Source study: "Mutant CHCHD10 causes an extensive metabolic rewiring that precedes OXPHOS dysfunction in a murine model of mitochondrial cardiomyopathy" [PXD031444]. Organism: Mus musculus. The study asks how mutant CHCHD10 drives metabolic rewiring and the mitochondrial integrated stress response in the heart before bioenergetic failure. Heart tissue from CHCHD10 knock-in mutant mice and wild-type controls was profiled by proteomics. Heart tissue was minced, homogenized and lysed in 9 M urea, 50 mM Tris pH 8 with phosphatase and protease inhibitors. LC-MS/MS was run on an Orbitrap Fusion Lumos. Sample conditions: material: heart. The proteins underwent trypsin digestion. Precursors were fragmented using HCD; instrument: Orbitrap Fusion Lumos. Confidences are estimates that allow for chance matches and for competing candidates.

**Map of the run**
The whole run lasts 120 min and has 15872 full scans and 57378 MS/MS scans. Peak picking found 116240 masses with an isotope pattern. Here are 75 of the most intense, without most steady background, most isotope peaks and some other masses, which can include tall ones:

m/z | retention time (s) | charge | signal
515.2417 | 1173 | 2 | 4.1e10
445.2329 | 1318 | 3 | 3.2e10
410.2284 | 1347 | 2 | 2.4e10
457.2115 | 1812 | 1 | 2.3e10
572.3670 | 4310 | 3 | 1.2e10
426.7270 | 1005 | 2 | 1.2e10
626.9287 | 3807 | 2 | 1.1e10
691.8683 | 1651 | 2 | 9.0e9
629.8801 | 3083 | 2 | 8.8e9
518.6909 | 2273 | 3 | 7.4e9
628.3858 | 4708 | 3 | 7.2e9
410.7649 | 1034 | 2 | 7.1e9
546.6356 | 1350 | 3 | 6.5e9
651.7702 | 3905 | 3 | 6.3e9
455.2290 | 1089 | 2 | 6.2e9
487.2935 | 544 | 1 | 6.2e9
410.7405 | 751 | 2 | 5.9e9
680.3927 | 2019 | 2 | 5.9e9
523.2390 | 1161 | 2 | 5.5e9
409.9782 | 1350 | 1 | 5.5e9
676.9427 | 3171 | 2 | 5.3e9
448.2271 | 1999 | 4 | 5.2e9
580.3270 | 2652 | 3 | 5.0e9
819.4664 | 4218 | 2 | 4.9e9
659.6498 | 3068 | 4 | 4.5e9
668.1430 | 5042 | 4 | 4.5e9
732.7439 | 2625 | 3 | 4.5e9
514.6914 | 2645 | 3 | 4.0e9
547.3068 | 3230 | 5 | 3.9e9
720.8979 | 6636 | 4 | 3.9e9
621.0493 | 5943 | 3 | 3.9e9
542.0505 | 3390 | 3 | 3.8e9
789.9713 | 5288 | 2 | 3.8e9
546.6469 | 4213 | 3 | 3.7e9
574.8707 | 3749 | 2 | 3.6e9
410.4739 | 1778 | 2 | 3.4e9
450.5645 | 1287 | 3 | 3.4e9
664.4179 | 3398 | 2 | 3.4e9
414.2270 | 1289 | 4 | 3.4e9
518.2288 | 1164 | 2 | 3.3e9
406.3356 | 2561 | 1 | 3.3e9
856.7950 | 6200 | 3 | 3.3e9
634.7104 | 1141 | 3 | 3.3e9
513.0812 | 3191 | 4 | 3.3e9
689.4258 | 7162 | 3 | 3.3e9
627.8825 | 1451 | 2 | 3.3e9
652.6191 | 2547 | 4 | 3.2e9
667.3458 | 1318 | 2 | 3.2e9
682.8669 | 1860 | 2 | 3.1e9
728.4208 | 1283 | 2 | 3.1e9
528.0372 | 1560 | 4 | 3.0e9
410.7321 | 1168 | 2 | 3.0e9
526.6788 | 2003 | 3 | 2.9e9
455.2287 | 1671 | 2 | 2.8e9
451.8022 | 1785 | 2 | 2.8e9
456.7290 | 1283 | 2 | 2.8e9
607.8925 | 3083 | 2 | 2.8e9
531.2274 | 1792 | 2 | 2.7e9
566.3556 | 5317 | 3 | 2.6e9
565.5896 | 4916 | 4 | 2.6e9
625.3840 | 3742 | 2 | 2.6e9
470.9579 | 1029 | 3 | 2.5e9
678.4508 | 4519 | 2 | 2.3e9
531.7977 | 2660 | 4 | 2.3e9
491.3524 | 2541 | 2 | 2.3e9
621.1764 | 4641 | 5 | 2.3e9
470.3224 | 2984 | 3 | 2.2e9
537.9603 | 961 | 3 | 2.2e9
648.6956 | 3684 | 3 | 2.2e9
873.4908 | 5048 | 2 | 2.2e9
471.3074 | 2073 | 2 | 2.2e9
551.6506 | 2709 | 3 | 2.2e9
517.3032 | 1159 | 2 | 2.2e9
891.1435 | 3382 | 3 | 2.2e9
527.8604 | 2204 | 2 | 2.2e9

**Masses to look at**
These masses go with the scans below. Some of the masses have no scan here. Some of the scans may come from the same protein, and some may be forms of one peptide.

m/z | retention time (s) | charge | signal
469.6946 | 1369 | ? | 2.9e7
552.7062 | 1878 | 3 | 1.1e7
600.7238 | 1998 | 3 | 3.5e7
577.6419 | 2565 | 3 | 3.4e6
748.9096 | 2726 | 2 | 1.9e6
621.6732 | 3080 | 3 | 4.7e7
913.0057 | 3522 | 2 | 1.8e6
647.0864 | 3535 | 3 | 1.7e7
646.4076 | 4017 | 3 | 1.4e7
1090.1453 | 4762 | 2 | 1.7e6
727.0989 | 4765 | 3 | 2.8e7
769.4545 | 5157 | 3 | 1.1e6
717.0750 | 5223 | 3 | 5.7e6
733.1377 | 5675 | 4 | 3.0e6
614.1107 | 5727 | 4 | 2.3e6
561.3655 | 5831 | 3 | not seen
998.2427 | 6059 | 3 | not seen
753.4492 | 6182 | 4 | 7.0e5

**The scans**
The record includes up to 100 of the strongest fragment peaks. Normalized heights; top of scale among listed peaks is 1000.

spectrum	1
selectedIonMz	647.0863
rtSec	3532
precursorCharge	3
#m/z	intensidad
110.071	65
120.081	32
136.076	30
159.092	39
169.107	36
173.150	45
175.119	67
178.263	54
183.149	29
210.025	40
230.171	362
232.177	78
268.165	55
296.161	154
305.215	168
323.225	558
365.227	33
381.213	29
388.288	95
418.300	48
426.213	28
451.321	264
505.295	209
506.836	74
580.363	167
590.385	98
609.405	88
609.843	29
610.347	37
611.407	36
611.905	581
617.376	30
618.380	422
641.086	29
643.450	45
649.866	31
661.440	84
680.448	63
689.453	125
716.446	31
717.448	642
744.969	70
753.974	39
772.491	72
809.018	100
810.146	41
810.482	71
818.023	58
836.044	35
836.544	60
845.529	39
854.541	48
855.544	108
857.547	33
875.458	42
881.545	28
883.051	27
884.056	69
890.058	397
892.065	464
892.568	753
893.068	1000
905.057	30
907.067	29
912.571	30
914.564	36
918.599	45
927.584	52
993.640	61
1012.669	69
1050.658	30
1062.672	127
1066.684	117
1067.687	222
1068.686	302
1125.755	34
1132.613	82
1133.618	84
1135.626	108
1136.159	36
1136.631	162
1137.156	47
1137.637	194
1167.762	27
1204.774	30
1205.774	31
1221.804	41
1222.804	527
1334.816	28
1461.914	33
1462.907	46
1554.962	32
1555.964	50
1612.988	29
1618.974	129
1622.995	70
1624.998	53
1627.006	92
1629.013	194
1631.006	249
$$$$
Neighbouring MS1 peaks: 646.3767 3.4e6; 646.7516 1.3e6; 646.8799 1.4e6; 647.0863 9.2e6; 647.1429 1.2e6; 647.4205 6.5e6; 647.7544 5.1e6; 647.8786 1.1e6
Interpreted peaks: -
Sequence: no confident match

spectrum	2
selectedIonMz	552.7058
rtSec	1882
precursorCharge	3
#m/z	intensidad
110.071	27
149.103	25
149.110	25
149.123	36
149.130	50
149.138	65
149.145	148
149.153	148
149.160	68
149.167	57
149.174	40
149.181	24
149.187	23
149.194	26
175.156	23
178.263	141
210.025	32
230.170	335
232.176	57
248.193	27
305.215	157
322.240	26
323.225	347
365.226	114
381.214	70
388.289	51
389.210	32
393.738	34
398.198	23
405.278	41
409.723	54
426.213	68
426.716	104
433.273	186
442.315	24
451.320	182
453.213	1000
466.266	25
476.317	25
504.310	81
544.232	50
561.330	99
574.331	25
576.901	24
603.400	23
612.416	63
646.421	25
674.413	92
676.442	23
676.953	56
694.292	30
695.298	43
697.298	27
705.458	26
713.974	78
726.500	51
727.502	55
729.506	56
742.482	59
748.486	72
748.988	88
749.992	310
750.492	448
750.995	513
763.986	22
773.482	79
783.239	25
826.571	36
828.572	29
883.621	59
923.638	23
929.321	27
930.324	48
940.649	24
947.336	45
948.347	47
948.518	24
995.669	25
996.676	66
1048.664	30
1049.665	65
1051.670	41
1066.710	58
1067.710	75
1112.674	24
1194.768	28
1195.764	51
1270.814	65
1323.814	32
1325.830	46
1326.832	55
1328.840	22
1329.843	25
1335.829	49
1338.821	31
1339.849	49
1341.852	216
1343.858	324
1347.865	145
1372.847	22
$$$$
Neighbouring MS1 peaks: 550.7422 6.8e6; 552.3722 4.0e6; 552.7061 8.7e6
Interpreted peaks: 433.273: b1, 451.320: y1, 305.215: whole tag, 561.330: b3, 674.413: b4, 504.310: b2, 773.482: b5, 612.416: y6²⁺, 883.621: y2, 405.278: a1, 476.317: a2, 646.421: a4, 576.901: y5²⁺, 442.315: y2²⁺, 603.400: b6²⁺
Sequence: (tmtpro)-QAGLVK(tmtpro)K(tmtpro)
P(correct): 90%

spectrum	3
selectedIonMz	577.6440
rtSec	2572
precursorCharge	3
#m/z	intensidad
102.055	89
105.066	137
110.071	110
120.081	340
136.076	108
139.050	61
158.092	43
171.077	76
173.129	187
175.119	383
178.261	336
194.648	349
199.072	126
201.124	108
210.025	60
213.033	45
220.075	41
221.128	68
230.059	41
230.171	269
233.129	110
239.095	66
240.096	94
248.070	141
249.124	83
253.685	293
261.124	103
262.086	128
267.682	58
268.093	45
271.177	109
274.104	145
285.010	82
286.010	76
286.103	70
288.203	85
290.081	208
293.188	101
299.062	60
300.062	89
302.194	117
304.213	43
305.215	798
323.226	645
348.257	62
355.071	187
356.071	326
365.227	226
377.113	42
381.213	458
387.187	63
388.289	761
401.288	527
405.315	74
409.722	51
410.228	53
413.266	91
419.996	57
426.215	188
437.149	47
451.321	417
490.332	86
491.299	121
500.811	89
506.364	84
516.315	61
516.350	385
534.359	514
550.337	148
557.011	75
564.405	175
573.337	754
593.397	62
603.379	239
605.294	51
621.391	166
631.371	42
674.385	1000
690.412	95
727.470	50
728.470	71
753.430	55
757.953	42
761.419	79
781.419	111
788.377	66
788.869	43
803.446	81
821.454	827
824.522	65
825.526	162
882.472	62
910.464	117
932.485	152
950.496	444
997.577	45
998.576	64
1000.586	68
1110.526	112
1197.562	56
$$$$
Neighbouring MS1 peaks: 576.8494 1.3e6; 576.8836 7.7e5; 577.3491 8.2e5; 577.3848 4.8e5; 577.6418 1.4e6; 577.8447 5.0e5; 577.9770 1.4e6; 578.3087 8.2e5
Interpreted peaks: 674.385: y6, 821.454: y7, 305.215: whole tag, 573.337: y5, 401.288: y3, 534.359: b2, 950.496: y8, 516.350: b2-H2O, 175.119: y1, 120.081: imm(F), 603.379: b3-H2O, 621.391: b3, 932.485: y8-H2O, 274.104: int(TGD), 302.194: b3-H2O²⁺, 910.464: b5, 1110.526: y9, 781.419: b4, 271.177: y2-NH3, 102.055: imm(E), 288.203: y2, 506.364: a2, 803.446: y7-H2O, 405.315: a1, 387.187: int(TGDI), 882.472: a5, 593.397: a3, 516.315: y4, 267.682: b2²⁺, 1197.562: y10, 753.430: a4, 437.149: int(C(cam)EF), 158.092: y1-NH3, 377.113: int(SC(cam)E)
Sequence: K(tmtpro)TSC(cam)EFTGDILR
P(correct): 98%

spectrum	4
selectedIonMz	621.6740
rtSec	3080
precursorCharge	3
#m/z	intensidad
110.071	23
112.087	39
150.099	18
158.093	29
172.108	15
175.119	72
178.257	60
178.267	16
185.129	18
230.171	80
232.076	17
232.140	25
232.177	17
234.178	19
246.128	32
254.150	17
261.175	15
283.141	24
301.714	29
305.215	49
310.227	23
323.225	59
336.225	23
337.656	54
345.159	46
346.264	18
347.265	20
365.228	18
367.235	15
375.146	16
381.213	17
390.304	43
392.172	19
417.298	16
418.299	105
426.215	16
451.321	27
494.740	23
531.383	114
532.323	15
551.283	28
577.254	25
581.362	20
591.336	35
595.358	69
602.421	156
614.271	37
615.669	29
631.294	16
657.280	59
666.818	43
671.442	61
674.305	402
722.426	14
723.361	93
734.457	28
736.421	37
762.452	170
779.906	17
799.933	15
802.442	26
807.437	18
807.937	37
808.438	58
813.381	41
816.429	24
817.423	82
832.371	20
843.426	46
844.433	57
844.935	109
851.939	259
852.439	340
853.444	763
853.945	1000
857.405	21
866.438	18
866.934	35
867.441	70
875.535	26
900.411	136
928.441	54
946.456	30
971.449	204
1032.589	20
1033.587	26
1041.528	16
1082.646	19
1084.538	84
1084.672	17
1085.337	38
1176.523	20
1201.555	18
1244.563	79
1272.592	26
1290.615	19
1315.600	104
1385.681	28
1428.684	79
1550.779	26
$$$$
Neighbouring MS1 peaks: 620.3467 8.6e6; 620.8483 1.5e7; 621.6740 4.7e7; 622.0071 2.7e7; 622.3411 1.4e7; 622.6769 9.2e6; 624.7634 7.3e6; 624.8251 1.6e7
Interpreted peaks: 674.305: y6, 971.449: y9-NH3, 762.452: b4, 602.421: b3, 900.411: y8-NH3, 531.383: b2, 418.299: b1, 1315.600: y12-NH3, 723.361: y13²⁺, 1084.538: y10-NH3, 1244.563: y11-NH3, 1428.684: y13-NH3, 175.119: y1, 595.358: b8²⁺, 657.280: y6-NH3, 337.656: y6²⁺, 305.215: whole tag, 345.159: int(LAC(cam)), 390.304: a1, 666.818: y12²⁺, 813.381: y7-NH3, 112.087: imm(R-NH3), 736.421: b11²⁺, 158.093: y1-NH3, 615.669: p-H2O³⁺, 551.283: y10²⁺, 734.457: a4, 875.535: b5, 232.140: y2, 577.254: y5, 816.429: b12²⁺, 283.141: int(PGQ), 494.740: y9²⁺, 392.172: y3, 807.437: b12-H2O²⁺, 375.146: y3-NH3, 631.294: y11²⁺
Sequence: (tmtpro)-LLAC(cam)IASRPGQC(cam)GR
P(correct): 99%

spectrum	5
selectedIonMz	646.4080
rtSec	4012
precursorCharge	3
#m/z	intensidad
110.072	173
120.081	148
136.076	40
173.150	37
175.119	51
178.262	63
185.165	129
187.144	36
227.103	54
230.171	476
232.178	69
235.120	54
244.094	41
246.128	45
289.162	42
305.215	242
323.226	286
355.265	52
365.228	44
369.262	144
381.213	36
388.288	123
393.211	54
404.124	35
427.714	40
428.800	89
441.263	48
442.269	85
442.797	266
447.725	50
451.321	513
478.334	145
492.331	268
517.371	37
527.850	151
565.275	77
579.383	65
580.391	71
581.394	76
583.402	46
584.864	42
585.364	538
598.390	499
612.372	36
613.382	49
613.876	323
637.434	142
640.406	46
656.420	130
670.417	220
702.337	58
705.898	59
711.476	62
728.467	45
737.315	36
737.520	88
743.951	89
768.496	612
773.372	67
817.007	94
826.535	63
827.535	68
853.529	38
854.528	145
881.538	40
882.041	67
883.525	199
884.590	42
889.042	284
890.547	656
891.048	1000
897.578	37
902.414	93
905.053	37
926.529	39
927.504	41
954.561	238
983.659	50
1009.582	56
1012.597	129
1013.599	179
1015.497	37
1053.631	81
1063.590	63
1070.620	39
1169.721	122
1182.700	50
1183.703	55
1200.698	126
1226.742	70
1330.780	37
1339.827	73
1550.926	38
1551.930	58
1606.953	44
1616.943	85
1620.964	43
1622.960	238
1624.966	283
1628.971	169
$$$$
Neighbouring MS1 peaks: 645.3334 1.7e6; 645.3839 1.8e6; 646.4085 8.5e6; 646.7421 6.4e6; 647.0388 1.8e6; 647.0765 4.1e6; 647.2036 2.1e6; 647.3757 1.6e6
Interpreted peaks: 768.496: y4, 585.364: b5²⁺, 451.321: y1, 598.390: y2, 613.876: b6²⁺, 492.331: b3²⁺, 442.797: b2²⁺, 305.215: whole tag, 954.561: y6, 670.417: b7²⁺, 883.525: y5, 527.850: b4²⁺, 120.081: imm(F), 369.262: b1²⁺, 1200.698: y8, 1169.721: b5, 743.951: b8²⁺, 737.520: b1, 442.269: y5²⁺, 1053.631: y7, 1339.827: b7, 1226.742: b6, 711.476: y3, 983.659: b3, 640.406: p-H2O³⁺, 884.590: b2, 244.094: int(ADG)
Sequence: (tmtpro)-K(tmtpro)FVADGIFK(tmtpro)
P(correct): 99%

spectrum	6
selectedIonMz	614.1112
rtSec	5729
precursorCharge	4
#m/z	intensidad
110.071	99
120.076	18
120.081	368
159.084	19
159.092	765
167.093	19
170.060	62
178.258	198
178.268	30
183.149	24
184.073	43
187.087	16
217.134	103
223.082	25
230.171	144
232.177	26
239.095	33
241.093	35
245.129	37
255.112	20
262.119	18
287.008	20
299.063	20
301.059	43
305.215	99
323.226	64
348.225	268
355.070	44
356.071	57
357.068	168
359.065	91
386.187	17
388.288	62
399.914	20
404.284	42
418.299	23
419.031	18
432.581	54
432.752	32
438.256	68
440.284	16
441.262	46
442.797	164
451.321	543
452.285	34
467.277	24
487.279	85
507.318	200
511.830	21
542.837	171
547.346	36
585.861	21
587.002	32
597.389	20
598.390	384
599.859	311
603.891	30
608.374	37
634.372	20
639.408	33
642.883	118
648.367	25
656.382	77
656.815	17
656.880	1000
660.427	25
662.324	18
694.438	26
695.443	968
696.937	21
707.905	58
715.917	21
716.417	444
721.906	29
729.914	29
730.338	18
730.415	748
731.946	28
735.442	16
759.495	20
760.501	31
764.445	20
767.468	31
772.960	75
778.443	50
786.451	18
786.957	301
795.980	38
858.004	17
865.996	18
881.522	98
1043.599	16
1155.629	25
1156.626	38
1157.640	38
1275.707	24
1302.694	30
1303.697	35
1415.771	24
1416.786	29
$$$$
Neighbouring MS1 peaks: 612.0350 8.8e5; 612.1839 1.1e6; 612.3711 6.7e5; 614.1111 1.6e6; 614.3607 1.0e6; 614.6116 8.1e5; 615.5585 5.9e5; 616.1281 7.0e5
Interpreted peaks: 656.880: b6²⁺, 695.443: y3, 159.092: imm(W), 730.415: b7²⁺, 451.321: y1, 598.390: y2, 120.081: imm(F), 599.859: b5²⁺, 786.957: b8²⁺, 348.225: y3²⁺, 507.318: b3²⁺, 542.837: b4²⁺, 442.797: b2²⁺, 217.134: int(PF-CO), 305.215: whole tag, 881.522: y4, 778.443: b8-NH3²⁺, 441.262: y4²⁺, 245.129: int(PF), 452.285: b1, 432.752: y4-NH3²⁺, 721.906: b7-NH3²⁺, 648.367: b6-NH3²⁺, 262.119: int(NF)
Sequence: (tmtpro)-FK(tmtpro)EANNFLWPFK(tmtpro)
P(correct): 99%

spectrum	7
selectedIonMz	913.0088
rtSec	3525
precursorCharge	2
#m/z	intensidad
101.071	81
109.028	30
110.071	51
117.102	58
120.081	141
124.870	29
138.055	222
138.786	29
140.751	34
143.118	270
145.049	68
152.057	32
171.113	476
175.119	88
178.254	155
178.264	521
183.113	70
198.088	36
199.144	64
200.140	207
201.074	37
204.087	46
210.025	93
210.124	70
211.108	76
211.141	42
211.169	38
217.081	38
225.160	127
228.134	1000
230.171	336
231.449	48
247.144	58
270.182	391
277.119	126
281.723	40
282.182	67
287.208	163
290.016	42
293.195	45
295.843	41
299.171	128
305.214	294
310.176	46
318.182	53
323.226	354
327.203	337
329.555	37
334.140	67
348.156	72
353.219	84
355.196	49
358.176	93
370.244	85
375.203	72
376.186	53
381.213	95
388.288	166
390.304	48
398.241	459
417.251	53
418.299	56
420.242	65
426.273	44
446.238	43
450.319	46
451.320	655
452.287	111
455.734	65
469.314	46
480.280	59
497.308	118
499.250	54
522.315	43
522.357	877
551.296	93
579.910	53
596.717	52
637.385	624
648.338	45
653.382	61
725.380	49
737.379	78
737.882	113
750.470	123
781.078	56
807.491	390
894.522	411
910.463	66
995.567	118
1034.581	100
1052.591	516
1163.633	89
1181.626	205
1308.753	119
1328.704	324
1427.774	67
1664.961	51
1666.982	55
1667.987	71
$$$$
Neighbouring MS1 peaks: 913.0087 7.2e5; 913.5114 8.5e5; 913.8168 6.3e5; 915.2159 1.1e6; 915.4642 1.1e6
Interpreted peaks: 228.134: int(VQ), 522.357: y2, 451.320: y1, 637.385: y3, 1052.591: y8, 171.113: b2, 398.241: b4, 894.522: y6, 270.182: b3, 807.491: y5, 327.203: int(VVQ), 1328.704: y10, 305.214: whole tag, 143.118: a2, 200.140: int(VQ-CO), 1181.626: y9, 120.081: imm(F), 277.119: int(FE), 750.470: y4, 497.308: b5, 995.567: y7, 1034.581: y8-H2O, 381.213: b4-NH3, 358.176: int(VFE-H2O), 1163.633: y9-H2O, 370.244: a4, 101.071: imm(Q), 375.203: int(QVF), 334.140: int(FEG), 1427.774: y11, 199.144: int(VV), 480.280: b5-NH3, 247.144: int(VF), 376.186: int(VFE), 469.314: a5, 426.273: int(VVQV)
Sequence: AVVQVFEGTSGIDAK(tmtpro)
P(correct): 99%

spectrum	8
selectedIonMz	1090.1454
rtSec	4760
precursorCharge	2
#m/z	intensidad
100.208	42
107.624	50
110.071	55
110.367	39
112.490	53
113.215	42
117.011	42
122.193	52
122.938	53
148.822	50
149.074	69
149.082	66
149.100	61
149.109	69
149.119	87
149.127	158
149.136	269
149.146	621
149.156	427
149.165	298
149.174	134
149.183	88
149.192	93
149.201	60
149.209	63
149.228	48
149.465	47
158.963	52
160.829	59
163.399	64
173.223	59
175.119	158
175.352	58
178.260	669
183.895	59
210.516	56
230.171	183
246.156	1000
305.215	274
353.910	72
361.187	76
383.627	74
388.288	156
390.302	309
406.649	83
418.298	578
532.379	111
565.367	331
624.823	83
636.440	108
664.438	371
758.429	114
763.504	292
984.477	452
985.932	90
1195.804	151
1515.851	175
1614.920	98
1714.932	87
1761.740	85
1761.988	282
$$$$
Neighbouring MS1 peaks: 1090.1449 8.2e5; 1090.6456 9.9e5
Interpreted peaks: 246.156: y2, 418.298: b1, 984.477: y8, 664.438: b3, 565.367: b2, 390.302: a1, 763.504: b4, 1761.988: y12, 305.215: whole tag, 1515.851: y10, 175.119: y1, 1195.804: b5, 758.429: y10²⁺, 532.379: int(VK(tmtpro)), 636.440: a3, 1614.920: y11, 361.187: y3
Sequence: (tmtpro)-LFVVK(tmtpro)PSLYYDAR
P(correct): 99%

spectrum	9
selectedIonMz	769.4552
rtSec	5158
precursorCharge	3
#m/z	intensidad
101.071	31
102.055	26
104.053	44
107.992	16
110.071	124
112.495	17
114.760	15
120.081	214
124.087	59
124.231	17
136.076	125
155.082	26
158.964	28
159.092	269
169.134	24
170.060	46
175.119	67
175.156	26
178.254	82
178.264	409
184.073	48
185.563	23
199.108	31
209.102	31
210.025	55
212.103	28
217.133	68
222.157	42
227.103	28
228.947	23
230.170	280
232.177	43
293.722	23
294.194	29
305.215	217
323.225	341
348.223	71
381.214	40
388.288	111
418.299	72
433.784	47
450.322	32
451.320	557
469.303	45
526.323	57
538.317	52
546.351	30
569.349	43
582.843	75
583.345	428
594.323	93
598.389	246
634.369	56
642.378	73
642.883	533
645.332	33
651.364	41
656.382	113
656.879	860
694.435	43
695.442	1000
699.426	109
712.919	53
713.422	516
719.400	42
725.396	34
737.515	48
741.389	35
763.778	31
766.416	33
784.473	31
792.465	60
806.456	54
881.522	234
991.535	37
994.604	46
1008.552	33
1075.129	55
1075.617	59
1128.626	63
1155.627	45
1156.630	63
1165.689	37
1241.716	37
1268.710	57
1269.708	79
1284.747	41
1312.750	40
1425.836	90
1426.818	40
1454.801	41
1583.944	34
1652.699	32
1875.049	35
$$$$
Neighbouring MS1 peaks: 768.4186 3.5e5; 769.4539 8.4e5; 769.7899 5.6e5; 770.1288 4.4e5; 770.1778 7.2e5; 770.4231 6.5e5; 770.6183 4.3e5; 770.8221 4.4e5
Against scan 6, the neutral mass is about 147.07 Da lighter. Shared peaks include scan 6's y1, y2, y3, y3²⁺ and y4. Shifted by that mass, divided by the ion's charge: that scan's b3²⁺ to 433.784 (b2²⁺ here), b4²⁺ to 469.303 (b3²⁺ here), b5²⁺ to 526.323 (b4²⁺ here), b6²⁺ to 583.345 (b5²⁺ here), b7²⁺ to 656.879 (b6²⁺ here).
Interpreted peaks: 695.442: y3, 656.879: b6²⁺, 451.320: y1, 713.422: b7²⁺, 583.345: b5²⁺, 159.092: imm(W), 598.389: y2, 881.522: y4, 305.215: whole tag, 120.081: imm(F), 1425.836: b7, 348.223: y3²⁺, 526.323: b4²⁺, 806.456: b8²⁺, 737.515: b1, 433.784: b2²⁺, 994.604: y5, 469.303: b3²⁺, 1312.750: b6, 1165.689: b5, 763.778: p-NH3³⁺, 102.055: imm(E)
Sequence: (tmtpro)-K(tmtpro)EANNFLWPFK(tmtpro)
P(correct): 99%

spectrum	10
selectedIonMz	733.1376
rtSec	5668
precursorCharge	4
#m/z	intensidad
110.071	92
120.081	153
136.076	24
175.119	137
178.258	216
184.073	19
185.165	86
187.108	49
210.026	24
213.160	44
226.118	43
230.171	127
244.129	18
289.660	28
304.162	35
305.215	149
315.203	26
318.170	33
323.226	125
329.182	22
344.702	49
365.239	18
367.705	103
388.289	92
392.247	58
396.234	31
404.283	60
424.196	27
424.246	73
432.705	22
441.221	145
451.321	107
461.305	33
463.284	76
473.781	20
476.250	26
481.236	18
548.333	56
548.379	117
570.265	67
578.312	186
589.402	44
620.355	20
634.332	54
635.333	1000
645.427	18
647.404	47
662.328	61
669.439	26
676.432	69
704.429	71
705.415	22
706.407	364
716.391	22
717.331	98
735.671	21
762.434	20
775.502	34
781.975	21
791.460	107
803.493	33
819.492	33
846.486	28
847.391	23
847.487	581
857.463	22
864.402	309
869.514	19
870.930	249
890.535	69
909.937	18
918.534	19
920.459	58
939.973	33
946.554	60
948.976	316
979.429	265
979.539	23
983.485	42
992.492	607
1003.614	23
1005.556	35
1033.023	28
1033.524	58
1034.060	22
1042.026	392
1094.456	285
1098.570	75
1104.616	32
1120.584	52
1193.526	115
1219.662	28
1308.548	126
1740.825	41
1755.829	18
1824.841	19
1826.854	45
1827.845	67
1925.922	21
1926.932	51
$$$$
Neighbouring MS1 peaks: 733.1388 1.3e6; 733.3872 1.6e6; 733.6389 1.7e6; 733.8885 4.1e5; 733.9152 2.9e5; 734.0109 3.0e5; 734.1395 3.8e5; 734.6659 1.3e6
Interpreted peaks: 635.333: b4, 992.492: y14²⁺, 847.487: b6, 1042.026: y15²⁺, 948.976: y13²⁺, 864.402: y6, 1094.456: y8, 979.429: y7, 870.930: y11²⁺, 578.312: b3, 120.081: imm(F), 305.215: whole tag, 441.221: y3, 175.119: y1, 1308.548: y10, 1193.526: y9, 717.331: y5, 110.071: imm(H), 185.165: int(VI-CO), 463.284: b2, 1098.570: y16²⁺, 704.429: int(GVK(tmtpro)D), 676.432: int(SGVK(tmtpro)), 570.265: y4, 946.554: b7, 920.459: y12²⁺, 1033.524: y15-H2O²⁺ iso1, 392.247: b1, 187.108: int(VS), 647.404: int(VK(tmtpro)D), 213.160: int(VI), 589.402: int(GVK(tmtpro)), 226.118: int(VSG-H2O), 983.485: y14-H2O²⁺, 304.162: y2, 819.492: a6, 939.973: y13-H2O²⁺, 1033.023: y15-H2O²⁺, 424.196: y3-NH3, 716.391: b5-H2O, 432.705: y6²⁺, 762.434: int(K(tmtpro)DVD), 918.534: b13²⁺, 244.129: int(VSG)
Sequence: (tmtpro)-SADGVIVSGVK(tmtpro)DVDDFFEHER
P(correct): 99%

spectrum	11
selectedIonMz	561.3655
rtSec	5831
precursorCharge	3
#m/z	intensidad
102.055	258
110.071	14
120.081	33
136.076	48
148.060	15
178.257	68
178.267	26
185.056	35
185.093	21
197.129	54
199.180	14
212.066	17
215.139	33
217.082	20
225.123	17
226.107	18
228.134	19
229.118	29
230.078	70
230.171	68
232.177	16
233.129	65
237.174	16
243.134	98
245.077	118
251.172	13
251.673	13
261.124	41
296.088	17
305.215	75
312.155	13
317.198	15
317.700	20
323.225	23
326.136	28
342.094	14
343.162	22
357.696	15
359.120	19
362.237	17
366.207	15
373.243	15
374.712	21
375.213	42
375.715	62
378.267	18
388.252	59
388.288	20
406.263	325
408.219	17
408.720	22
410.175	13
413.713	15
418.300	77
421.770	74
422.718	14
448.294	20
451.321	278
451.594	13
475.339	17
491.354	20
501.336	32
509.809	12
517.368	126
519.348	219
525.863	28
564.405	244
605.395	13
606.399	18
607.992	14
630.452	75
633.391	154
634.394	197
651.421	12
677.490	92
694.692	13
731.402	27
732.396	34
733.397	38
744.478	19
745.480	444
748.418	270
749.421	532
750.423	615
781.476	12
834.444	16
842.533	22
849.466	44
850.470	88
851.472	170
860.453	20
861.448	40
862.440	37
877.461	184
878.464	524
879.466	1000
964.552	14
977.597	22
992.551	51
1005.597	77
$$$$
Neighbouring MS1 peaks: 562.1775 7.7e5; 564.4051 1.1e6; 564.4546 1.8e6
Interpreted peaks: 745.480: b4, 451.321: y1, 564.405: y2, 517.368: b2, 677.490: y3, 1005.597: b6, 418.300: b1, 305.215: whole tag, 630.452: b3, 136.076: imm(Y), 842.533: b5, 977.597: a6
Sequence: (tmtpro)-LVLDPYLLK(tmtpro)
P(correct): 99%

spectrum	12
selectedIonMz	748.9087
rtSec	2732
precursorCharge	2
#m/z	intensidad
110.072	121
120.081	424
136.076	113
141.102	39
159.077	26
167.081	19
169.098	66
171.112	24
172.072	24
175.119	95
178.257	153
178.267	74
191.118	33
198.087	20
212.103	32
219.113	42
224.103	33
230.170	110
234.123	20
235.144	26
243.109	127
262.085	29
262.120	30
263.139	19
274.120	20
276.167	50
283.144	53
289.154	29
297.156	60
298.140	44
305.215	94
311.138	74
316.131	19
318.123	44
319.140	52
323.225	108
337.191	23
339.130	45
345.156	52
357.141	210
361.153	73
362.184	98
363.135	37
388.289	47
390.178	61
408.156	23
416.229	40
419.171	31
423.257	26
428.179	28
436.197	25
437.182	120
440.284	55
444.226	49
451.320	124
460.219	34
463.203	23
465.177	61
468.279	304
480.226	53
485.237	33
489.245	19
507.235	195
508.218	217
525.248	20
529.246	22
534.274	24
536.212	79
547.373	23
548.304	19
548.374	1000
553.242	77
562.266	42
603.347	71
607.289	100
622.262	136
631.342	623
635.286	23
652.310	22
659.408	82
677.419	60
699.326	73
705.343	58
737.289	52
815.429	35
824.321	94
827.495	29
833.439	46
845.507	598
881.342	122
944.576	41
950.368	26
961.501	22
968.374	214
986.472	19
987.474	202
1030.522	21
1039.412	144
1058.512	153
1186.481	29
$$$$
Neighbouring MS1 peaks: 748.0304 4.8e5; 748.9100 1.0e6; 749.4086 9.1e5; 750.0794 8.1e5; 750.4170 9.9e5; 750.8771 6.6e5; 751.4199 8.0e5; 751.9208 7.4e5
Interpreted peaks: 548.374: y2, 845.507: y5, 120.081: imm(F), 243.109: b3, 451.320: y1, 136.076: imm(Y), 362.184: a4, 305.215: whole tag, 659.408: y3-H2O, 536.212: b5-NH3, 553.242: b5, 390.178: b4, 677.419: y3, 319.140: int(GNF), 298.140: int(PAE), 944.576: y6, 827.495: y5-H2O, 423.257: y5²⁺, 635.286: b6-NH3, 652.310: b6, 525.248: a5
Sequence: AGNFYVPAEPK(tmtpro)
P(correct): 99%

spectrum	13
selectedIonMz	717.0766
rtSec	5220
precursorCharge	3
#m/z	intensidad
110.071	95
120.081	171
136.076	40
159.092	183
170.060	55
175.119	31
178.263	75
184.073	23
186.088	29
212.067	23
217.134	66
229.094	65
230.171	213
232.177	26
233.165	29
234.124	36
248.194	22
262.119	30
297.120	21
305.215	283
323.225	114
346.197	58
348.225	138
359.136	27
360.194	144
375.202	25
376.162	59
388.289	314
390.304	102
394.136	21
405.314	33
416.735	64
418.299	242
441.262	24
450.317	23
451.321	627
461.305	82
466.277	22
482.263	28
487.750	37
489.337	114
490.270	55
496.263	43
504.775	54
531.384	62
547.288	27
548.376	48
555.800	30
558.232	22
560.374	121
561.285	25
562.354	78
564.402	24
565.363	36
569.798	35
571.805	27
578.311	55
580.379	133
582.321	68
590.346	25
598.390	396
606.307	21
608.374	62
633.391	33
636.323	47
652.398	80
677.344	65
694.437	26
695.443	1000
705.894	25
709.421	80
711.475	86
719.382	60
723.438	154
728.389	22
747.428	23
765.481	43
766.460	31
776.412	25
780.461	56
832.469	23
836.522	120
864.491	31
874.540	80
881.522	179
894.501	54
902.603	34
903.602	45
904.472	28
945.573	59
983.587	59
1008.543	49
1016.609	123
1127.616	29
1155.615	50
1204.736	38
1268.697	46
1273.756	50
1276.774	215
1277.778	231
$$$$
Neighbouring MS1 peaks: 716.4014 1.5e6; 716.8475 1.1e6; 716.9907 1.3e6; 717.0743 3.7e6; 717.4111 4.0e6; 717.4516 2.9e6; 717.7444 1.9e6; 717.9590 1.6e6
Against scan 6, this peptide measures about 304.21 Da lighter. Recurring here: that scan's y1, y2, y3, y3²⁺, y4 and y4²⁺. Shifted by that mass, divided by the ion's charge: scan 6's b6²⁺ to 504.775, b7²⁺ to 578.311.
Interpreted peaks: 695.443: y3, 451.321: y1, 598.390: y2, 305.215: whole tag, 159.092: imm(W), 881.522: y4, 120.081: imm(F), 348.225: y3²⁺, 580.379: b2, 709.421: b3, 562.354: int(K(tmtpro)E), 229.094: int(NN), 719.382: b9-NH3²⁺, 376.162: int(NNF), 780.461: b4, 578.311: b7²⁺, 894.501: b5, 504.775: b6²⁺, 1155.615: b7, 1008.543: b6, 1268.697: b8, 496.263: b6-NH3²⁺, 234.124: int(NF-CO), 569.798: b7-NH3²⁺, 633.391: int(K(tmtpro)EA), 864.491: y4-NH3, 262.119: int(NF), 186.088: int(AN), 1127.616: a7, 776.412: b10²⁺, 561.285: int(NFLW), 375.202: int(NFL), 441.262: y4²⁺, 747.428: int(K(tmtpro)EAN)
Sequence: FK(tmtpro)EANNFLWPFK(tmtpro)
P(correct): 99%

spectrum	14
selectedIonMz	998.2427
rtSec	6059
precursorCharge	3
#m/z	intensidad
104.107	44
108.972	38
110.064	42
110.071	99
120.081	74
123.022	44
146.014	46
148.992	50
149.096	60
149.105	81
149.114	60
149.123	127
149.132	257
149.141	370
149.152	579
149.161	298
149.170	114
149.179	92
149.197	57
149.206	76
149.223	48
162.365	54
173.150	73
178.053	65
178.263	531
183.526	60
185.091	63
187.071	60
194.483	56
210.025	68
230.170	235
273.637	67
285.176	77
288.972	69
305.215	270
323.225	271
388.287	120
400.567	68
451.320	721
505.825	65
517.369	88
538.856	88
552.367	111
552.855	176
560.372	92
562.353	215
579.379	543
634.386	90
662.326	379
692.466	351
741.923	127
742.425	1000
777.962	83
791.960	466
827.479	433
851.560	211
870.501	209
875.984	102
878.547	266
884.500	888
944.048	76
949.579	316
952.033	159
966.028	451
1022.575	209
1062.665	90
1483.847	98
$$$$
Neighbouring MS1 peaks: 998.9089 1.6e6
Interpreted peaks: 742.425: b8²⁺, 884.500: b11²⁺, 451.320: y1, 579.379: y2, 791.960: b9²⁺, 966.028: b12²⁺, 827.479: b10²⁺, 692.466: y3, 949.579: y5, 305.215: whole tag, 878.547: y4, 562.353: y2-NH3, 851.560: b2, 1022.575: b13²⁺, 552.855: b5²⁺, 875.984: b11-NH3²⁺, 1483.847: b8, 1062.665: y6, 634.386: b6²⁺
Sequence: (tmtpro)-NK(tmtpro)PGVYTDVANYLAWIQK(tmtpro)
P(correct): 99%

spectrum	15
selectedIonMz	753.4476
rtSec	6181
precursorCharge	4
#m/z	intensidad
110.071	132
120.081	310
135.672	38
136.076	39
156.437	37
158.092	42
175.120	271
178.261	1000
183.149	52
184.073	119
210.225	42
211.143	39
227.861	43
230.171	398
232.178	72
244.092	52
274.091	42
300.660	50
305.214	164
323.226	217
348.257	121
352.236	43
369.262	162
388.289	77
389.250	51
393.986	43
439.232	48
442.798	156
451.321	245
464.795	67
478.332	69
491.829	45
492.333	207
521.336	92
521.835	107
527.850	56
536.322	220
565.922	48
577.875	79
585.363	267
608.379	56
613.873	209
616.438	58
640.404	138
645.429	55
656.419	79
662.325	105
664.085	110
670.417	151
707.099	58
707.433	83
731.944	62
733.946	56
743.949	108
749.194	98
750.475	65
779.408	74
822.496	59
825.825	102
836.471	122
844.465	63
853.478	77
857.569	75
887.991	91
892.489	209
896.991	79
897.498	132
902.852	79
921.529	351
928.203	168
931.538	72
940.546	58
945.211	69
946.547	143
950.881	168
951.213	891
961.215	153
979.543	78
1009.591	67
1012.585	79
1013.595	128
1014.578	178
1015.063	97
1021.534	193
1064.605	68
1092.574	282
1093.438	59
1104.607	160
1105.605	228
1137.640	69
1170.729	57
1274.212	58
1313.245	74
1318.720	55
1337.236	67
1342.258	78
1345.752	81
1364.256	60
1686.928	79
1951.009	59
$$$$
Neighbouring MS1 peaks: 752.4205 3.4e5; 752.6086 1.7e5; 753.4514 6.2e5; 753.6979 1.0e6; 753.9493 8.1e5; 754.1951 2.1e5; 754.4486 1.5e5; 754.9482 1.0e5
Relative to scan 5, the neutral mass is about 1073.56 Da heavier. Shared peaks include that scan's b1²⁺, b2²⁺, b3²⁺, b4²⁺, b5²⁺, b6²⁺, b7²⁺ and b8²⁺.
Interpreted peaks: 921.529: y13²⁺, 120.081: imm(F), 1092.574: y9, 175.120: y1, 585.363: b5²⁺, 536.322: y4, 892.489: y7, 613.873: b6²⁺, 492.333: b3²⁺, 1021.534: y8, 305.214: whole tag, 369.262: b1²⁺, 442.798: b2²⁺, 670.417: b7²⁺, 640.404: b9³⁺, 836.471: y11²⁺, 664.085: b10³⁺, 743.949: b8²⁺, 825.825: b14³⁺, 749.194: p-NH3⁴⁺, 707.433: b11³⁺ iso1, 779.408: y6, 1137.640: y17²⁺, 707.099: b11³⁺, 527.850: b4²⁺, 244.092: int(ADG), 389.250: y3, 158.092: y1-NH3
Sequence: (tmtpro)-K(tmtpro)FVADGIFK(tmtpro)AELNEFLTR
P(correct): 99%

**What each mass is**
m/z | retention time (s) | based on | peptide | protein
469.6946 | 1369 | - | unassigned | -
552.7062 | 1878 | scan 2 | (tmtpro)-QAGLVK(tmtpro)K(tmtpro) | Atp6v1b2 (or a close relative)
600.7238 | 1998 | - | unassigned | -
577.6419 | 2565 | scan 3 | K(tmtpro)TSC(cam)EFTGDILR | Atp6v1b2
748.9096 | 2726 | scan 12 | AGNFYVPAEPK(tmtpro) | Rpl7
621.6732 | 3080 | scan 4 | (tmtpro)-LLAC(cam)IASRPGQC(cam)GR | Rps8
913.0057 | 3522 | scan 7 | AVVQVFEGTSGIDAK(tmtpro) | Atp6v1b2
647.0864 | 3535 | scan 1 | unassigned | -
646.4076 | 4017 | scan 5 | (tmtpro)-K(tmtpro)FVADGIFK(tmtpro) | Rps3
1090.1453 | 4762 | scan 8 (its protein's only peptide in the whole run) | (tmtpro)-LFVVK(tmtpro)PSLYYDAR | Ndufb5 (rests on one peptide)
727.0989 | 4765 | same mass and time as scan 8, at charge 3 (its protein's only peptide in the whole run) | (tmtpro)-LFVVK(tmtpro)PSLYYDAR | Ndufb5 (rests on one peptide)
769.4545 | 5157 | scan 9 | (tmtpro)-K(tmtpro)EANNFLWPFK(tmtpro) | Rpl7
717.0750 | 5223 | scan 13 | FK(tmtpro)EANNFLWPFK(tmtpro) | Rpl7
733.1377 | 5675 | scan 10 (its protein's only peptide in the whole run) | (tmtpro)-SADGVIVSGVK(tmtpro)DVDDFFEHER | Snx6 (rests on one peptide)
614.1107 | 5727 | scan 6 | (tmtpro)-FK(tmtpro)EANNFLWPFK(tmtpro) | Rpl7
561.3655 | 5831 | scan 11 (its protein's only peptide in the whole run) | (tmtpro)-LVLDPYLLK(tmtpro) | Mrps17 (rests on one peptide)
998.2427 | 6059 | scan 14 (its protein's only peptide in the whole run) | (tmtpro)-NK(tmtpro)PGVYTDVANYLAWIQK(tmtpro) | F12 (rests on one peptide)
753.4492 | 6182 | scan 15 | (tmtpro)-K(tmtpro)FVADGIFK(tmtpro)AELNEFLTR | Rps3

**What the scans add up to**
- Scans 2, 3 and 7: 3 peptides of V-type proton ATPase subunit B, brain isoform (Atp6v1b2, P62814). These scans cover residues 94-120 and 209-215 of its 511 residues. 1 of the peptides could also come from a close relative.
- Scans 5 and 15: 2 peptides of Small ribosomal subunit protein uS3 (Rps3, P62908). These scans cover residues 10-27 of its 243 residues.
- Scans 6, 9, 12 and 13: 3 peptides of Large ribosomal subunit protein uL30 (Rpl7, P14148). These scans cover residues 100-110 and 223-234 of its 270 residues.